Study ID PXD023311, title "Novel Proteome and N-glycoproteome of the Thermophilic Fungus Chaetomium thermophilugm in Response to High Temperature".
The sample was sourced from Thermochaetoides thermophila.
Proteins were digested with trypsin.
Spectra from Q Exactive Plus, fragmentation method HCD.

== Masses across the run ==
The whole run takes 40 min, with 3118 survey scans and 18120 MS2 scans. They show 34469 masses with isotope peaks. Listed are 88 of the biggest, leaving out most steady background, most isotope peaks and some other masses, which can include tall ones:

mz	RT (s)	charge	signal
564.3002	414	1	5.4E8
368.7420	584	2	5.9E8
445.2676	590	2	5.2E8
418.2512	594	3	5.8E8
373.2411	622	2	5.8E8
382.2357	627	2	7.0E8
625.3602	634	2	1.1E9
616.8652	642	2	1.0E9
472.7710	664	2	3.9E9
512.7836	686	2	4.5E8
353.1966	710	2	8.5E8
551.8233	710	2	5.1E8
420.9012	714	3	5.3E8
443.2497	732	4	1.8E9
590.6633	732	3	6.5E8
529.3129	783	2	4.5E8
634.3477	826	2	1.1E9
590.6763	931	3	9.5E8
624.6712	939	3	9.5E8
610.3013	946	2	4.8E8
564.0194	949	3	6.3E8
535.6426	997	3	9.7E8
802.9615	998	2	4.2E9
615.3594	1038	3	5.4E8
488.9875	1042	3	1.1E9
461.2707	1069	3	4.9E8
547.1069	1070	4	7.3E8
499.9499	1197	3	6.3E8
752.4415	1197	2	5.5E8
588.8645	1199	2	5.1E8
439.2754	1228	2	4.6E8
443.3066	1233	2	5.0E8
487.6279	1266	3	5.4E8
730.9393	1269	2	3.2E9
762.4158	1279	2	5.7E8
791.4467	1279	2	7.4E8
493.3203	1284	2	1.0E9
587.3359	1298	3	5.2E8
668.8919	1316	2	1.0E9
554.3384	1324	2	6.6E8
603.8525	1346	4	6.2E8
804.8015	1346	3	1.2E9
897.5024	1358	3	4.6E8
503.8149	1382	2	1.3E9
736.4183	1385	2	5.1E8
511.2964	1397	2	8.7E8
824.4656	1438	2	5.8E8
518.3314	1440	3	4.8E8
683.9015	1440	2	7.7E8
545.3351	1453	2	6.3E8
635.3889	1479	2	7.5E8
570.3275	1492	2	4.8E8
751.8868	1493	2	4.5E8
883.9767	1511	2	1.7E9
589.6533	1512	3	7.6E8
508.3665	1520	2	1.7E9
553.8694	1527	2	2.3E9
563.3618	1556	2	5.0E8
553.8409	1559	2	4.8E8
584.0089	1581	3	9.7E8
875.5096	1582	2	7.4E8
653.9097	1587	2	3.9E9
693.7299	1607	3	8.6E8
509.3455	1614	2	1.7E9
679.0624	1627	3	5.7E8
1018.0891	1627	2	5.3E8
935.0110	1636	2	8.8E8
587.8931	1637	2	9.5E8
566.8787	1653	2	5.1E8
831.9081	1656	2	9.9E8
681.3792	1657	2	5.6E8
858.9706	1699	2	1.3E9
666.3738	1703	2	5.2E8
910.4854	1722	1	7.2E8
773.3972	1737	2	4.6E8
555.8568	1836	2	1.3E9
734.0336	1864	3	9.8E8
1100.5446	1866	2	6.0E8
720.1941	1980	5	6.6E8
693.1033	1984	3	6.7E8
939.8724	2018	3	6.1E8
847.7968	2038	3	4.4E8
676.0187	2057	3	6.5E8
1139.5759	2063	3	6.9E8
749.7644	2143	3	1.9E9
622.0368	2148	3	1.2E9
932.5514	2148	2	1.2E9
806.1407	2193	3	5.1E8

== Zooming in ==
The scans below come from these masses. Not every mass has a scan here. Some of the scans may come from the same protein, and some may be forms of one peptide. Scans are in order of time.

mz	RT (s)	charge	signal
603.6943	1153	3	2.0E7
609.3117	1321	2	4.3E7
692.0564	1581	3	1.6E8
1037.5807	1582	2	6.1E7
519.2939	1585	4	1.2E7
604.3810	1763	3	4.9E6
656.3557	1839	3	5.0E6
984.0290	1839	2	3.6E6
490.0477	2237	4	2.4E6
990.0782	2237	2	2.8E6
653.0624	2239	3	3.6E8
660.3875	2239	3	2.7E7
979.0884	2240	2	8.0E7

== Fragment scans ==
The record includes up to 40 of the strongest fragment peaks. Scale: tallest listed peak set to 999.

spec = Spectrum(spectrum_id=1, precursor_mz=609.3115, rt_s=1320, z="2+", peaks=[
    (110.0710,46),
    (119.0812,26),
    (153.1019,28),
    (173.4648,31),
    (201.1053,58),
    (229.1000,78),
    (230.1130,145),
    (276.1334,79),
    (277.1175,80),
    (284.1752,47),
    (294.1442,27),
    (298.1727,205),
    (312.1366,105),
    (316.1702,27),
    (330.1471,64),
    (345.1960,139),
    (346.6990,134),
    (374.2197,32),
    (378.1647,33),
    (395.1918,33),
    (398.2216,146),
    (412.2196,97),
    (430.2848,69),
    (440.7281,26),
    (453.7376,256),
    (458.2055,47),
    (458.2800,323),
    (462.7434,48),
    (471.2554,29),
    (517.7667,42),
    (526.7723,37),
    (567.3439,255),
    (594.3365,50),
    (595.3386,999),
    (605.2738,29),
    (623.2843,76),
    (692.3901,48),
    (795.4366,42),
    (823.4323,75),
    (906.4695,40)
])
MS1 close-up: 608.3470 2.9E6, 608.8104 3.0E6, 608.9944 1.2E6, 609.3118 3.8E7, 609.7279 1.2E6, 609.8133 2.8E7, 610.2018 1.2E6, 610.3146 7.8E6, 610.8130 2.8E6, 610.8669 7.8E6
Explained peaks: 294.1442 (y2 +QF) | 395.1918 (y3 +T) | 623.2843 (y5 +PM) | 345.1960 (b1 +[+229.1629]-D) | 458.2800 (b2 +L) | 595.3386 (b3 +H) | 692.3901 (b4 +P) | 346.6990 (b4(2+)) | 823.4323 (b5 +M) | 412.2196 (b5(2+)) | 462.7434 (b6(2+) +T) | 526.7723 (b7(2+) +Q) | 276.1334 (y2-H2O) | 277.1175 (y2-NH3) | 378.1647 (y3-NH3) | 605.2738 (y5-H2O) | 906.4695 (b6-H2O) | 453.7376 (b6-H2O(2+)) | 517.7667 (b7-H2O(2+)) | 430.2848 (a2) | 567.3439 (a3) | 795.4366 (a5) | 201.1053 (internal PM-CO) | 229.1000 (internal PM) | 230.1130 (internal TQ) | 312.1366 (internal PMT-H2O) | 330.1471 (internal PMT) | 458.2055 (internal PMTQ) | 110.0710 (imm. H)
ID: [+229.1629]-DLHPMTQF
Confidence in the match: 0.99

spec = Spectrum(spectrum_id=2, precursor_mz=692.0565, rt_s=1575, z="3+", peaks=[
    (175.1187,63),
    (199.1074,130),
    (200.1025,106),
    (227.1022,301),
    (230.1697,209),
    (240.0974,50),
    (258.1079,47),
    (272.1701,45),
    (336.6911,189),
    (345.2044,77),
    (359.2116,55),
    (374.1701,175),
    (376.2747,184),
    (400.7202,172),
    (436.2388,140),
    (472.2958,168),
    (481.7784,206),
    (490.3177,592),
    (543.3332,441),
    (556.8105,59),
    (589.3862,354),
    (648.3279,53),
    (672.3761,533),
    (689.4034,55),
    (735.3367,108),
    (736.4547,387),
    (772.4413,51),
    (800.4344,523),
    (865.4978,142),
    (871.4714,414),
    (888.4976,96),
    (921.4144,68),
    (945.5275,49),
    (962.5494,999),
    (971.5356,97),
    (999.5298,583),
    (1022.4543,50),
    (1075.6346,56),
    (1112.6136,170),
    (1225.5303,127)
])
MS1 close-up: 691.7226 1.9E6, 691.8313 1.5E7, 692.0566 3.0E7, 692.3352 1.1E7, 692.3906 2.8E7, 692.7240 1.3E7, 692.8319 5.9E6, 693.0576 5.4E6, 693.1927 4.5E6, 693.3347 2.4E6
Explained peaks: 376.2747 (y1 +K[+229.1629]) | 490.3177 (y2 +N) | 589.3862 (y3 +V) | 736.4547 (y4 +F) | 865.4978 (y5 +E) | 962.5494 (y6 +P) | 481.7784 (y6(2+)) | 1075.6346 (y7 +L) | 359.2116 (b1 +[+229.1629]-E) | 472.2958 (b2 +L) | 543.3332 (b3 +A) | 672.3761 (b4 +E) | 800.4344 (b5 +Q) | 871.4714 (b6 +A) | 999.5298 (b7 +Q) | 1112.6136 (b8 +L) | 945.5275 (y6-NH3) | 772.4413 (a5) | 971.5356 (a7) | 199.1074 (internal PE-CO) | 200.1025 (internal QA) | 227.1022 (internal PE) | 240.0974 (internal EQ-H2O) | 258.1079 (internal EQ) | 374.1701 (internal PEF) | 230.1697 (cleaved tag)
ID: [+229.1629]-ELAEQAQLPEFVNK[+229.1629]
Confidence in the match: 0.99

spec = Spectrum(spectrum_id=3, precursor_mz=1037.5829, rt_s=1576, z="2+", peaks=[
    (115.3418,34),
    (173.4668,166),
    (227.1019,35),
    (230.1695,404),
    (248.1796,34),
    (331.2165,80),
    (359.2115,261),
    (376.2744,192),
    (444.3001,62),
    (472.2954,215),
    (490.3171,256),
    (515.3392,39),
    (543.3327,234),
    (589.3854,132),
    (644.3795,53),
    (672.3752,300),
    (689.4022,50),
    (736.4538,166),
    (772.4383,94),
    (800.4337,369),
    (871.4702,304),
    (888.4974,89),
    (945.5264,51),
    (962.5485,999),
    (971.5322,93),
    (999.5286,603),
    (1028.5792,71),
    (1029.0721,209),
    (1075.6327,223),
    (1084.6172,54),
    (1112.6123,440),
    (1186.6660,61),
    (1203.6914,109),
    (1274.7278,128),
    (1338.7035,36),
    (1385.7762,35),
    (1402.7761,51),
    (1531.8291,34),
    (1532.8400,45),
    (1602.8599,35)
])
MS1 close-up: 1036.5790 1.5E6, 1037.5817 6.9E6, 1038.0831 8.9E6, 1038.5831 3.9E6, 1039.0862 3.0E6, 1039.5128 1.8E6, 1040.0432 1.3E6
Same neutral mass as scan 2, in a different charge state and at about the same time. The peaks in common include scan 2's b7, b8, y1, y2, y3, y4, y6 and y7.
Explained peaks: 376.2744 (y1 +K[+229.1629]) | 490.3171 (y2 +N) | 589.3854 (y3 +V) | 736.4538 (y4 +F) | 962.5485 (y6 +PE) | 1075.6327 (y7 +L) | 1203.6914 (y8 +Q) | 1274.7278 (y9 +A) | 1402.7761 (y10 +Q) | 1531.8291 (y11 +E) | 1602.8599 (y12 +A) | 359.2115 (b1 +[+229.1629]-E) | 472.2954 (b2 +L) | 543.3327 (b3 +A) | 672.3752 (b4 +E) | 800.4337 (b5 +Q) | 871.4702 (b6 +A) | 999.5286 (b7 +Q) | 1112.6123 (b8 +L) | 1338.7035 (b10 +PE) | 945.5264 (y6-NH3) | 1186.6660 (y8-NH3) | 331.2165 (a1) | 444.3001 (a2) | 515.3392 (a3) | 644.3795 (a4) | 772.4383 (a5) | 971.5322 (a7) | 1084.6172 (a8) | 1028.5792 (parent-H2O(2+)) | 1029.0721 (parent-NH3(2+)) | 227.1019 (internal PE) | 230.1695 (cleaved tag) | 1532.8400 (y11 13C)
ID: [+229.1629]-ELAEQAQLPEFVNK[+229.1629]
Confidence in the match: 0.99

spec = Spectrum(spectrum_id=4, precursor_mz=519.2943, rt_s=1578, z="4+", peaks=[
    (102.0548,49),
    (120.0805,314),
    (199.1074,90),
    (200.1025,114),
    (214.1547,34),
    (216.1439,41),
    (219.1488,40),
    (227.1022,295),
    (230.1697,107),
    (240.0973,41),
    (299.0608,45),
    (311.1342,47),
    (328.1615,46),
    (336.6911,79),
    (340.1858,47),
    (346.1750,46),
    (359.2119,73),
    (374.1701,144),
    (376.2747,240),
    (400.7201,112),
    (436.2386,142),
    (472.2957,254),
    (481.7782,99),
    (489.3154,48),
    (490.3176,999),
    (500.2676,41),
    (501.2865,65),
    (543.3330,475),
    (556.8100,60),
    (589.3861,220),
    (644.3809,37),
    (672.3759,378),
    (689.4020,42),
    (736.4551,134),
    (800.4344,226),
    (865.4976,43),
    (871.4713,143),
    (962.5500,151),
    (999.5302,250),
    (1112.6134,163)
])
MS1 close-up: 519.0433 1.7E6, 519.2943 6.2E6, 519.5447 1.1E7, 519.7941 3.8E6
Same neutral mass as scan 2, in a different charge state and at about the same time. The peaks in common include that scan's b8, y1, y2, y3, y4, y5, y6 and y6(2+).
Explained peaks: 376.2747 (y1 +K[+229.1629]) | 490.3176 (y2 +N) | 589.3861 (y3 +V) | 736.4551 (y4 +F) | 865.4976 (y5 +E) | 962.5500 (y6 +P) | 481.7782 (y6(2+)) | 359.2119 (b1 +[+229.1629]-E) | 472.2957 (b2 +L) | 543.3330 (b3 +A) | 672.3759 (b4 +E) | 800.4344 (b5 +Q) | 871.4713 (b6 +A) | 999.5302 (b7 +Q) | 1112.6134 (b8 +L) | 644.3809 (a4) | 199.1074 (internal PE-CO) | 200.1025 (internal QA) | 227.1022 (internal PE) | 328.1615 (internal QAQ) | 340.1858 (internal LPE) | 374.1701 (internal PEF) | 102.0548 (imm. E) | 120.0805 (imm. F) | 230.1697 (cleaved tag)
ID: [+229.1629]-ELAEQAQLPEFVNK[+229.1629]
Confidence in the match: 0.99

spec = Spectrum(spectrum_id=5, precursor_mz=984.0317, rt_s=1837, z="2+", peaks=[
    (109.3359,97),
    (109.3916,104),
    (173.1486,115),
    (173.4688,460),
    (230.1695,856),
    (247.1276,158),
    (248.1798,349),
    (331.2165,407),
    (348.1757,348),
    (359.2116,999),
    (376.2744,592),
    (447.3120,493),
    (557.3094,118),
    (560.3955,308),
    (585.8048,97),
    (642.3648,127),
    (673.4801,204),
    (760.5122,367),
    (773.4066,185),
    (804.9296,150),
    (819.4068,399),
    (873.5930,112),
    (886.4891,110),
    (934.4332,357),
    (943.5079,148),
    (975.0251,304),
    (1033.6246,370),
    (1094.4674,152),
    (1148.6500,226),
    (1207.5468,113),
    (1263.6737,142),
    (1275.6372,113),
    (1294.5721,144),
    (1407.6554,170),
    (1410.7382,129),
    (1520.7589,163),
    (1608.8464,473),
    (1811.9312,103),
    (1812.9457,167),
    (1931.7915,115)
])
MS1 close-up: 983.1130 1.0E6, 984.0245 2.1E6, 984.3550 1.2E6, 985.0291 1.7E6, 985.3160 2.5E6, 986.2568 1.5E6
Explained peaks: 376.2744 (y1 +K[+229.1629]) | 447.3120 (y2 +A) | 560.3955 (y3 +L) | 673.4801 (y4 +L) | 760.5122 (y5 +S) | 873.5930 (y6 +I) | 1033.6246 (y7 +C[+57.0215]) | 1148.6500 (y8 +D) | 1263.6737 (y9 +D) | 1410.7382 (y10 +F) | 1608.8464 (y12 +PT) | 804.9296 (y12(2+)) | 359.2116 (b1 +[+229.1629]-E) | 557.3094 (b3 +PT) | 819.4068 (b5 +FD) | 934.4332 (b6 +D) | 1094.4674 (b7 +C[+57.0215]) | 1207.5468 (b8 +I) | 1294.5721 (b9 +S) | 1407.6554 (b10 +L) | 1520.7589 (b11 +L) | 331.2165 (a1) | 975.0251 (parent-H2O(2+)) | 230.1695 (cleaved tag)
ID: [+229.1629]-EPTFDDC[+57.0215]ISLLAK[+229.1629]
Confidence in the match: 0.99

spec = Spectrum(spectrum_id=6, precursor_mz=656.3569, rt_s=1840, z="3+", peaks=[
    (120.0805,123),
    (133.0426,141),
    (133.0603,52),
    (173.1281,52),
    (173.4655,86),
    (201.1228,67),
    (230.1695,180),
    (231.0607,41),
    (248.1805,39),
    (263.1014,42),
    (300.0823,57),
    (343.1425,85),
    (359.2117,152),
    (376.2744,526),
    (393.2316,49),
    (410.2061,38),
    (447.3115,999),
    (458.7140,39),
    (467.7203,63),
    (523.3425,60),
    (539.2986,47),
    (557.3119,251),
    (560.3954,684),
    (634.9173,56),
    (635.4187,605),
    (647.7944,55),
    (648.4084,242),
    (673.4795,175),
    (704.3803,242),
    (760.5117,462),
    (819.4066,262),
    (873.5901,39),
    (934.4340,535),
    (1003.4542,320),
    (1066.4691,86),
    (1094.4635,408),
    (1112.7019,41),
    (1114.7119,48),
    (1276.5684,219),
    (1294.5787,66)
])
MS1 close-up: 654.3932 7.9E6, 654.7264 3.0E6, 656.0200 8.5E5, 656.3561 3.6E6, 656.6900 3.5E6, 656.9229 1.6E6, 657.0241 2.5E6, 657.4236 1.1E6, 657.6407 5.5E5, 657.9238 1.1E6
Same neutral mass as scan 5, in a different charge state and at about the same time. Recurring here: scan 5's b7, b9, y1, y2, y3, y4, y5 and y6.
Explained peaks: 376.2744 (y1 +K[+229.1629]) | 447.3115 (y2 +A) | 560.3954 (y3 +L) | 673.4795 (y4 +L) | 760.5117 (y5 +S) | 873.5901 (y6 +I) | 359.2117 (b1 +[+229.1629]-E) | 557.3119 (b3 +PT) | 704.3803 (b4 +F) | 819.4066 (b5 +D) | 934.4340 (b6 +D) | 1094.4635 (b7 +C[+57.0215]) | 1294.5787 (b9 +IS) | 539.2986 (b3-H2O) | 1276.5684 (b9-H2O) | 1066.4691 (a7) | 173.1281 (internal IS-CO) | 201.1228 (internal IS) | 231.0607 (internal DD) | 263.1014 (internal FD) | 120.0805 (imm. F) | 133.0426 (imm. C(cam)) | 230.1695 (cleaved tag)
ID: [+229.1629]-EPTFDDC[+57.0215]ISLLAK[+229.1629]
Confidence in the match: 0.99

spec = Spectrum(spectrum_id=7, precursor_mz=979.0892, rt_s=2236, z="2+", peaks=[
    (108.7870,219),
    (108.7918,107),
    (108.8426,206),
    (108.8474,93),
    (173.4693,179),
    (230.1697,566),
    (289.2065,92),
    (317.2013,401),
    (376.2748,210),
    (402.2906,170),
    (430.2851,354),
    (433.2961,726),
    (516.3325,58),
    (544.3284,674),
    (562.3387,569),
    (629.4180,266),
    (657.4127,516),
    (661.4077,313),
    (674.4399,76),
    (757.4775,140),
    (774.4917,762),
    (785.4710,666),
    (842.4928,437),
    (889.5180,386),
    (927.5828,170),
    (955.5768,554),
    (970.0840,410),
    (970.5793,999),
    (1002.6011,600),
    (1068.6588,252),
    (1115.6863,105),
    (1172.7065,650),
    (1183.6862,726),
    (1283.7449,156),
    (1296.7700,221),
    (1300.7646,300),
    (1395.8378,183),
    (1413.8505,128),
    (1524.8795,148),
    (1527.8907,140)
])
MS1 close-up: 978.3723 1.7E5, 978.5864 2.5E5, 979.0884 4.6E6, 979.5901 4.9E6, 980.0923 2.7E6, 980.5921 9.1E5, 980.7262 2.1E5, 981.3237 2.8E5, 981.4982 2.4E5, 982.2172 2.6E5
Explained peaks: 376.2748 (y1 +K[+229.1629]) | 433.2961 (y2 +G) | 562.3387 (y3 +E) | 661.4077 (y4 +V) | 774.4917 (y5 +L) | 889.5180 (y6 +D) | 1002.6011 (y7 +L) | 1115.6863 (y8 +I) | 1172.7065 (y9 +G) | 1300.7646 (y10 +Q) | 1413.8505 (y11 +L) | 1527.8907 (y12 +N) | 317.2013 (b1 +[+229.1629]-S) | 430.2851 (b2 +I) | 544.3284 (b3 +N) | 657.4127 (b4 +L) | 785.4710 (b5 +Q) | 842.4928 (b6 +G) | 955.5768 (b7 +I) | 1068.6588 (b8 +L) | 1183.6862 (b9 +D) | 1296.7700 (b10 +L) | 1395.8378 (b11 +V) | 1524.8795 (b12 +E) | 1283.7449 (y10-NH3) | 289.2065 (a1) | 402.2906 (a2) | 516.3325 (a3) | 629.4180 (a4) | 757.4775 (a5) | 927.5828 (a7) | 970.0840 (parent-H2O(2+)) | 970.5793 (parent-NH3(2+)) | 230.1697 (cleaved tag)
ID: [+229.1629]-SINLQGILDLVEGK[+229.1629]
Confidence in the match: 0.99

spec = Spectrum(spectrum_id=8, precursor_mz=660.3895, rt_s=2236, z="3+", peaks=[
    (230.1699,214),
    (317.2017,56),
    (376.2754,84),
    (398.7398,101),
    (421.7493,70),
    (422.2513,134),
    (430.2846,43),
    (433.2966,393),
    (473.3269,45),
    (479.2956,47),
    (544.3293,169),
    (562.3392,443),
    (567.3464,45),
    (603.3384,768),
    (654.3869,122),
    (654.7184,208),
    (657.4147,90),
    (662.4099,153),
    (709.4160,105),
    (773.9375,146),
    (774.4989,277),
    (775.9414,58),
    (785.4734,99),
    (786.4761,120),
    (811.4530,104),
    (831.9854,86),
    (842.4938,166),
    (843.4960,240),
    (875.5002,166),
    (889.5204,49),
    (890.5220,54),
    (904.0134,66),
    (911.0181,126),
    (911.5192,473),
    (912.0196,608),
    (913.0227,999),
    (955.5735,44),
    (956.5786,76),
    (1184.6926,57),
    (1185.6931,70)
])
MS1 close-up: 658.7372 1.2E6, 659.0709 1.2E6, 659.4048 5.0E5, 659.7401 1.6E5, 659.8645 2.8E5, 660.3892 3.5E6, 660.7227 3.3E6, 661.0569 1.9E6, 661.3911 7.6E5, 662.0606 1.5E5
Compared with scan 7, this peptide measures about 21.98 Da heavier. Shared peaks include that scan's b4, b5, b6, b7, y1, y2, y3 and y5.
Explained peaks: 376.2754 (y1 +K[+229.1629]) | 433.2966 (y2 +G) | 562.3392 (y3 +E) | 774.4989 (y5 +LV) | 831.9854 (y13(2+)) | 317.2017 (b1 +[+229.1629]-S) | 430.2846 (b2 +I) | 544.3293 (b3 +N) | 657.4147 (b4 +L) | 785.4734 (b5 +Q) | 842.4938 (b6 +G) | 955.5735 (b7 +I) | 709.4160 (y11-H2O(2+)) | 654.3869 (parent-H2O(3+)) | 654.7184 (parent-NH3(3+)) | 230.1699 (cleaved tag)
ID: [+229.1629]-SINLQGILDLVEGK[+229.1629] + a sodium ion in place of a proton (+21.982 Da) (site open)
Confidence in the match: 0.90

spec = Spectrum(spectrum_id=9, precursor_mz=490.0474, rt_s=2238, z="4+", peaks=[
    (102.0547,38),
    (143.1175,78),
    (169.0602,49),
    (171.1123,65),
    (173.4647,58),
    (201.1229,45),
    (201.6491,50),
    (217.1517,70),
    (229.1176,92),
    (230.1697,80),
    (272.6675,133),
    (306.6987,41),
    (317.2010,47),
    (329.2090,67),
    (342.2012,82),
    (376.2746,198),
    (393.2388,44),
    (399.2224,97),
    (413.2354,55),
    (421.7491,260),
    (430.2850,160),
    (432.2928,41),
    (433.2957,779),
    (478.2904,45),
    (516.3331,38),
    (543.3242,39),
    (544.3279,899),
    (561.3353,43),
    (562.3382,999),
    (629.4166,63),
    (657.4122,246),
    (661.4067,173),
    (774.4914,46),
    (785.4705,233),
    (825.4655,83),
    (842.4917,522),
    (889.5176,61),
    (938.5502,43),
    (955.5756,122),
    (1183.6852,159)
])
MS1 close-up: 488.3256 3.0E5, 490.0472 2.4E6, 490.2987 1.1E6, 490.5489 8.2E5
Same neutral mass as scan 7, in a different charge state and at about the same time. Recurring here: that scan's b7, b9, y1, y2, y3, y4, y5 and y6.
Explained peaks: 376.2746 (y1 +K[+229.1629]) | 433.2957 (y2 +G) | 217.1517 (y2(2+)) | 562.3382 (y3 +E) | 661.4067 (y4 +V) | 774.4914 (y5 +L) | 889.5176 (y6 +D) | 317.2010 (b1 +[+229.1629]-S) | 430.2850 (b2 +I) | 544.3279 (b3 +N) | 657.4122 (b4 +L) | 785.4705 (b5 +Q) | 842.4917 (b6 +G) | 955.5756 (b7 +I) | 1183.6852 (b9 +LD) | 272.6675 (y3-H2O(2+)) | 825.4655 (b6-NH3) | 938.5502 (b7-NH3) | 516.3331 (a3) | 629.4166 (a4) | 143.1175 (internal GI-CO) | 171.1123 (internal GI) | 201.1229 (internal LD-CO) | 229.1176 (internal LD) | 342.2012 (internal ILD) | 399.2224 (internal GILD) | 102.0547 (imm. E) | 230.1697 (cleaved tag)
ID: [+229.1629]-SINLQGILDLVEGK[+229.1629]
Confidence in the match: 0.99

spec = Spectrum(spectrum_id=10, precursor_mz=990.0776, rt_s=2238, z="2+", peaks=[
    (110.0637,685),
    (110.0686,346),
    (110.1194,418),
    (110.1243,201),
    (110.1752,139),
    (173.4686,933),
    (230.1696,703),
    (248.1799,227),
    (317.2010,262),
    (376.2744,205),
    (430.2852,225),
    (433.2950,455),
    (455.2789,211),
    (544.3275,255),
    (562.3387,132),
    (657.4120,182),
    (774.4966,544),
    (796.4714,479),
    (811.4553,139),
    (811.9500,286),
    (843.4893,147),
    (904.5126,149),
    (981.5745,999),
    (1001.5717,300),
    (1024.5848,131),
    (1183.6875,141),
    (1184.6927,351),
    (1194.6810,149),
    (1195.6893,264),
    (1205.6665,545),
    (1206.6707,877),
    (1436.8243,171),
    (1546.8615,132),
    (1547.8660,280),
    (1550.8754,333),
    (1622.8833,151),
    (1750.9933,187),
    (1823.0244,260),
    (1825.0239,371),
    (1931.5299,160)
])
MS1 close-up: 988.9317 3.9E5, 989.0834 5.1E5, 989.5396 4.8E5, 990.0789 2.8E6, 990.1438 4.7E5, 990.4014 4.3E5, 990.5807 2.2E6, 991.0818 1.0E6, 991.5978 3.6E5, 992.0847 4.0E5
The same neutral mass as scan 8, in a different charge state and at about the same time. Recurring here: scan 8's b1, b2, b3, b4, y1, y2, y3 and y5.
Explained peaks: 376.2744 (y1 +K[+229.1629]) | 433.2950 (y2 +G) | 562.3387 (y3 +E) | 774.4966 (y5 +LV) | 1024.5848 (y7 +LD[+21.9819]) | 1194.6810 (y9 +GI) | 317.2010 (b1 +[+229.1629]-S) | 430.2852 (b2 +I) | 544.3275 (b3 +N) | 657.4120 (b4 +L) | 1205.6665 (b9) | 1546.8615 (b12 +LVE) | 981.5745 (parent-NH3(2+)) | 230.1696 (cleaved tag)
ID: [+229.1629]-SINLQGILDLVEGK[+229.1629], carrying a sodium ion in place of a proton (+21.982 Da) at an undetermined site
Confidence in the match: 0.90

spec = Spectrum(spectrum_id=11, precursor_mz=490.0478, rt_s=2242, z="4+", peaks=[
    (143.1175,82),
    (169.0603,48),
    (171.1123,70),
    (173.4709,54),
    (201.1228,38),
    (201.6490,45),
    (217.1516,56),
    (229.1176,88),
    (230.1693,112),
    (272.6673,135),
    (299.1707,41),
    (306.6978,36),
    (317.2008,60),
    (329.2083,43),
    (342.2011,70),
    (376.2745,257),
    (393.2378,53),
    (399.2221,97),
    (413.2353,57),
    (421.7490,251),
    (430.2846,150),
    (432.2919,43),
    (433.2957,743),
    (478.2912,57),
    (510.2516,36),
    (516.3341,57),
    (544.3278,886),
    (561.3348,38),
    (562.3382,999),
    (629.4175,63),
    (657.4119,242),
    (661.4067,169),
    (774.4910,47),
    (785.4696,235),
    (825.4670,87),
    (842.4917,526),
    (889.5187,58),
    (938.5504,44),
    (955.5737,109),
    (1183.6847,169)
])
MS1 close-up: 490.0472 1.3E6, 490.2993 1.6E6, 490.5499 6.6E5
The same precursor as scan 9 and at about the same time. The peaks in common include scan 9's b9, y1, y2, y2(2+), y3, y4, y5 and y6.
Explained peaks: 376.2745 (y1 +K[+229.1629]) | 433.2957 (y2 +G) | 217.1516 (y2(2+)) | 562.3382 (y3 +E) | 661.4067 (y4 +V) | 774.4910 (y5 +L) | 889.5187 (y6 +D) | 317.2008 (b1 +[+229.1629]-S) | 430.2846 (b2 +I) | 544.3278 (b3 +N) | 657.4119 (b4 +L) | 785.4696 (b5 +Q) | 842.4917 (b6 +G) | 955.5737 (b7 +I) | 1183.6847 (b9 +LD) | 272.6673 (y3-H2O(2+)) | 825.4670 (b6-NH3) | 938.5504 (b7-NH3) | 516.3341 (a3) | 629.4175 (a4) | 143.1175 (internal GI-CO) | 171.1123 (internal GI) | 201.1228 (internal LD-CO) | 229.1176 (internal LD) | 299.1707 (internal LQG) | 342.2011 (internal ILD) | 399.2221 (internal GILD) | 230.1693 (cleaved tag)
ID: [+229.1629]-SINLQGILDLVEGK[+229.1629]
Confidence in the match: 0.99

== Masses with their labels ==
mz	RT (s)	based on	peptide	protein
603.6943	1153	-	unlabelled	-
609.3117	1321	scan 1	[+229.1629]-DLHPMTQF	Citrate synthase (G0S0Q0)
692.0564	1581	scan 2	[+229.1629]-ELAEQAQLPEFVNK[+229.1629]	Citrate synthase (G0S0Q0)
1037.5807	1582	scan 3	[+229.1629]-ELAEQAQLPEFVNK[+229.1629]	Citrate synthase (G0S0Q0)
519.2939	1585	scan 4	[+229.1629]-ELAEQAQLPEFVNK[+229.1629]	Citrate synthase (G0S0Q0)
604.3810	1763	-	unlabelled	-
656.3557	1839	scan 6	[+229.1629]-EPTFDDC[+57.0215]ISLLAK[+229.1629]	Citrate synthase (G0S0Q0)
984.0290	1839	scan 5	[+229.1629]-EPTFDDC[+57.0215]ISLLAK[+229.1629]	Citrate synthase (G0S0Q0)
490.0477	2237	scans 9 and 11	[+229.1629]-SINLQGILDLVEGK[+229.1629]	Citrate synthase (G0S0Q0)
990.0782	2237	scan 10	[+229.1629]-SINLQGILDLVEGK[+229.1629], carrying a sodium ion in place of a proton (+21.982 Da) at an undetermined site	Citrate synthase (G0S0Q0)
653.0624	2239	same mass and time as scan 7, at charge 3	[+229.1629]-SINLQGILDLVEGK[+229.1629]	Citrate synthase (G0S0Q0)
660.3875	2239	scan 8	[+229.1629]-SINLQGILDLVEGK[+229.1629] with a sodium ion in place of a proton (+21.982 Da); the site is not settled	Citrate synthase (G0S0Q0)
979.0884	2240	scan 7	[+229.1629]-SINLQGILDLVEGK[+229.1629]	Citrate synthase (G0S0Q0)

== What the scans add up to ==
- Scans 1, 2, 3, 4, 5, 6, 7, 8, 9, 10 and 11: 4 peptides of Citrate synthase (CTHT_0010810, G0S0Q0, Chaetomium thermophilum). These scans cover residues 143-156, 164-171, 199-211 and 460-473 of its 473 residues.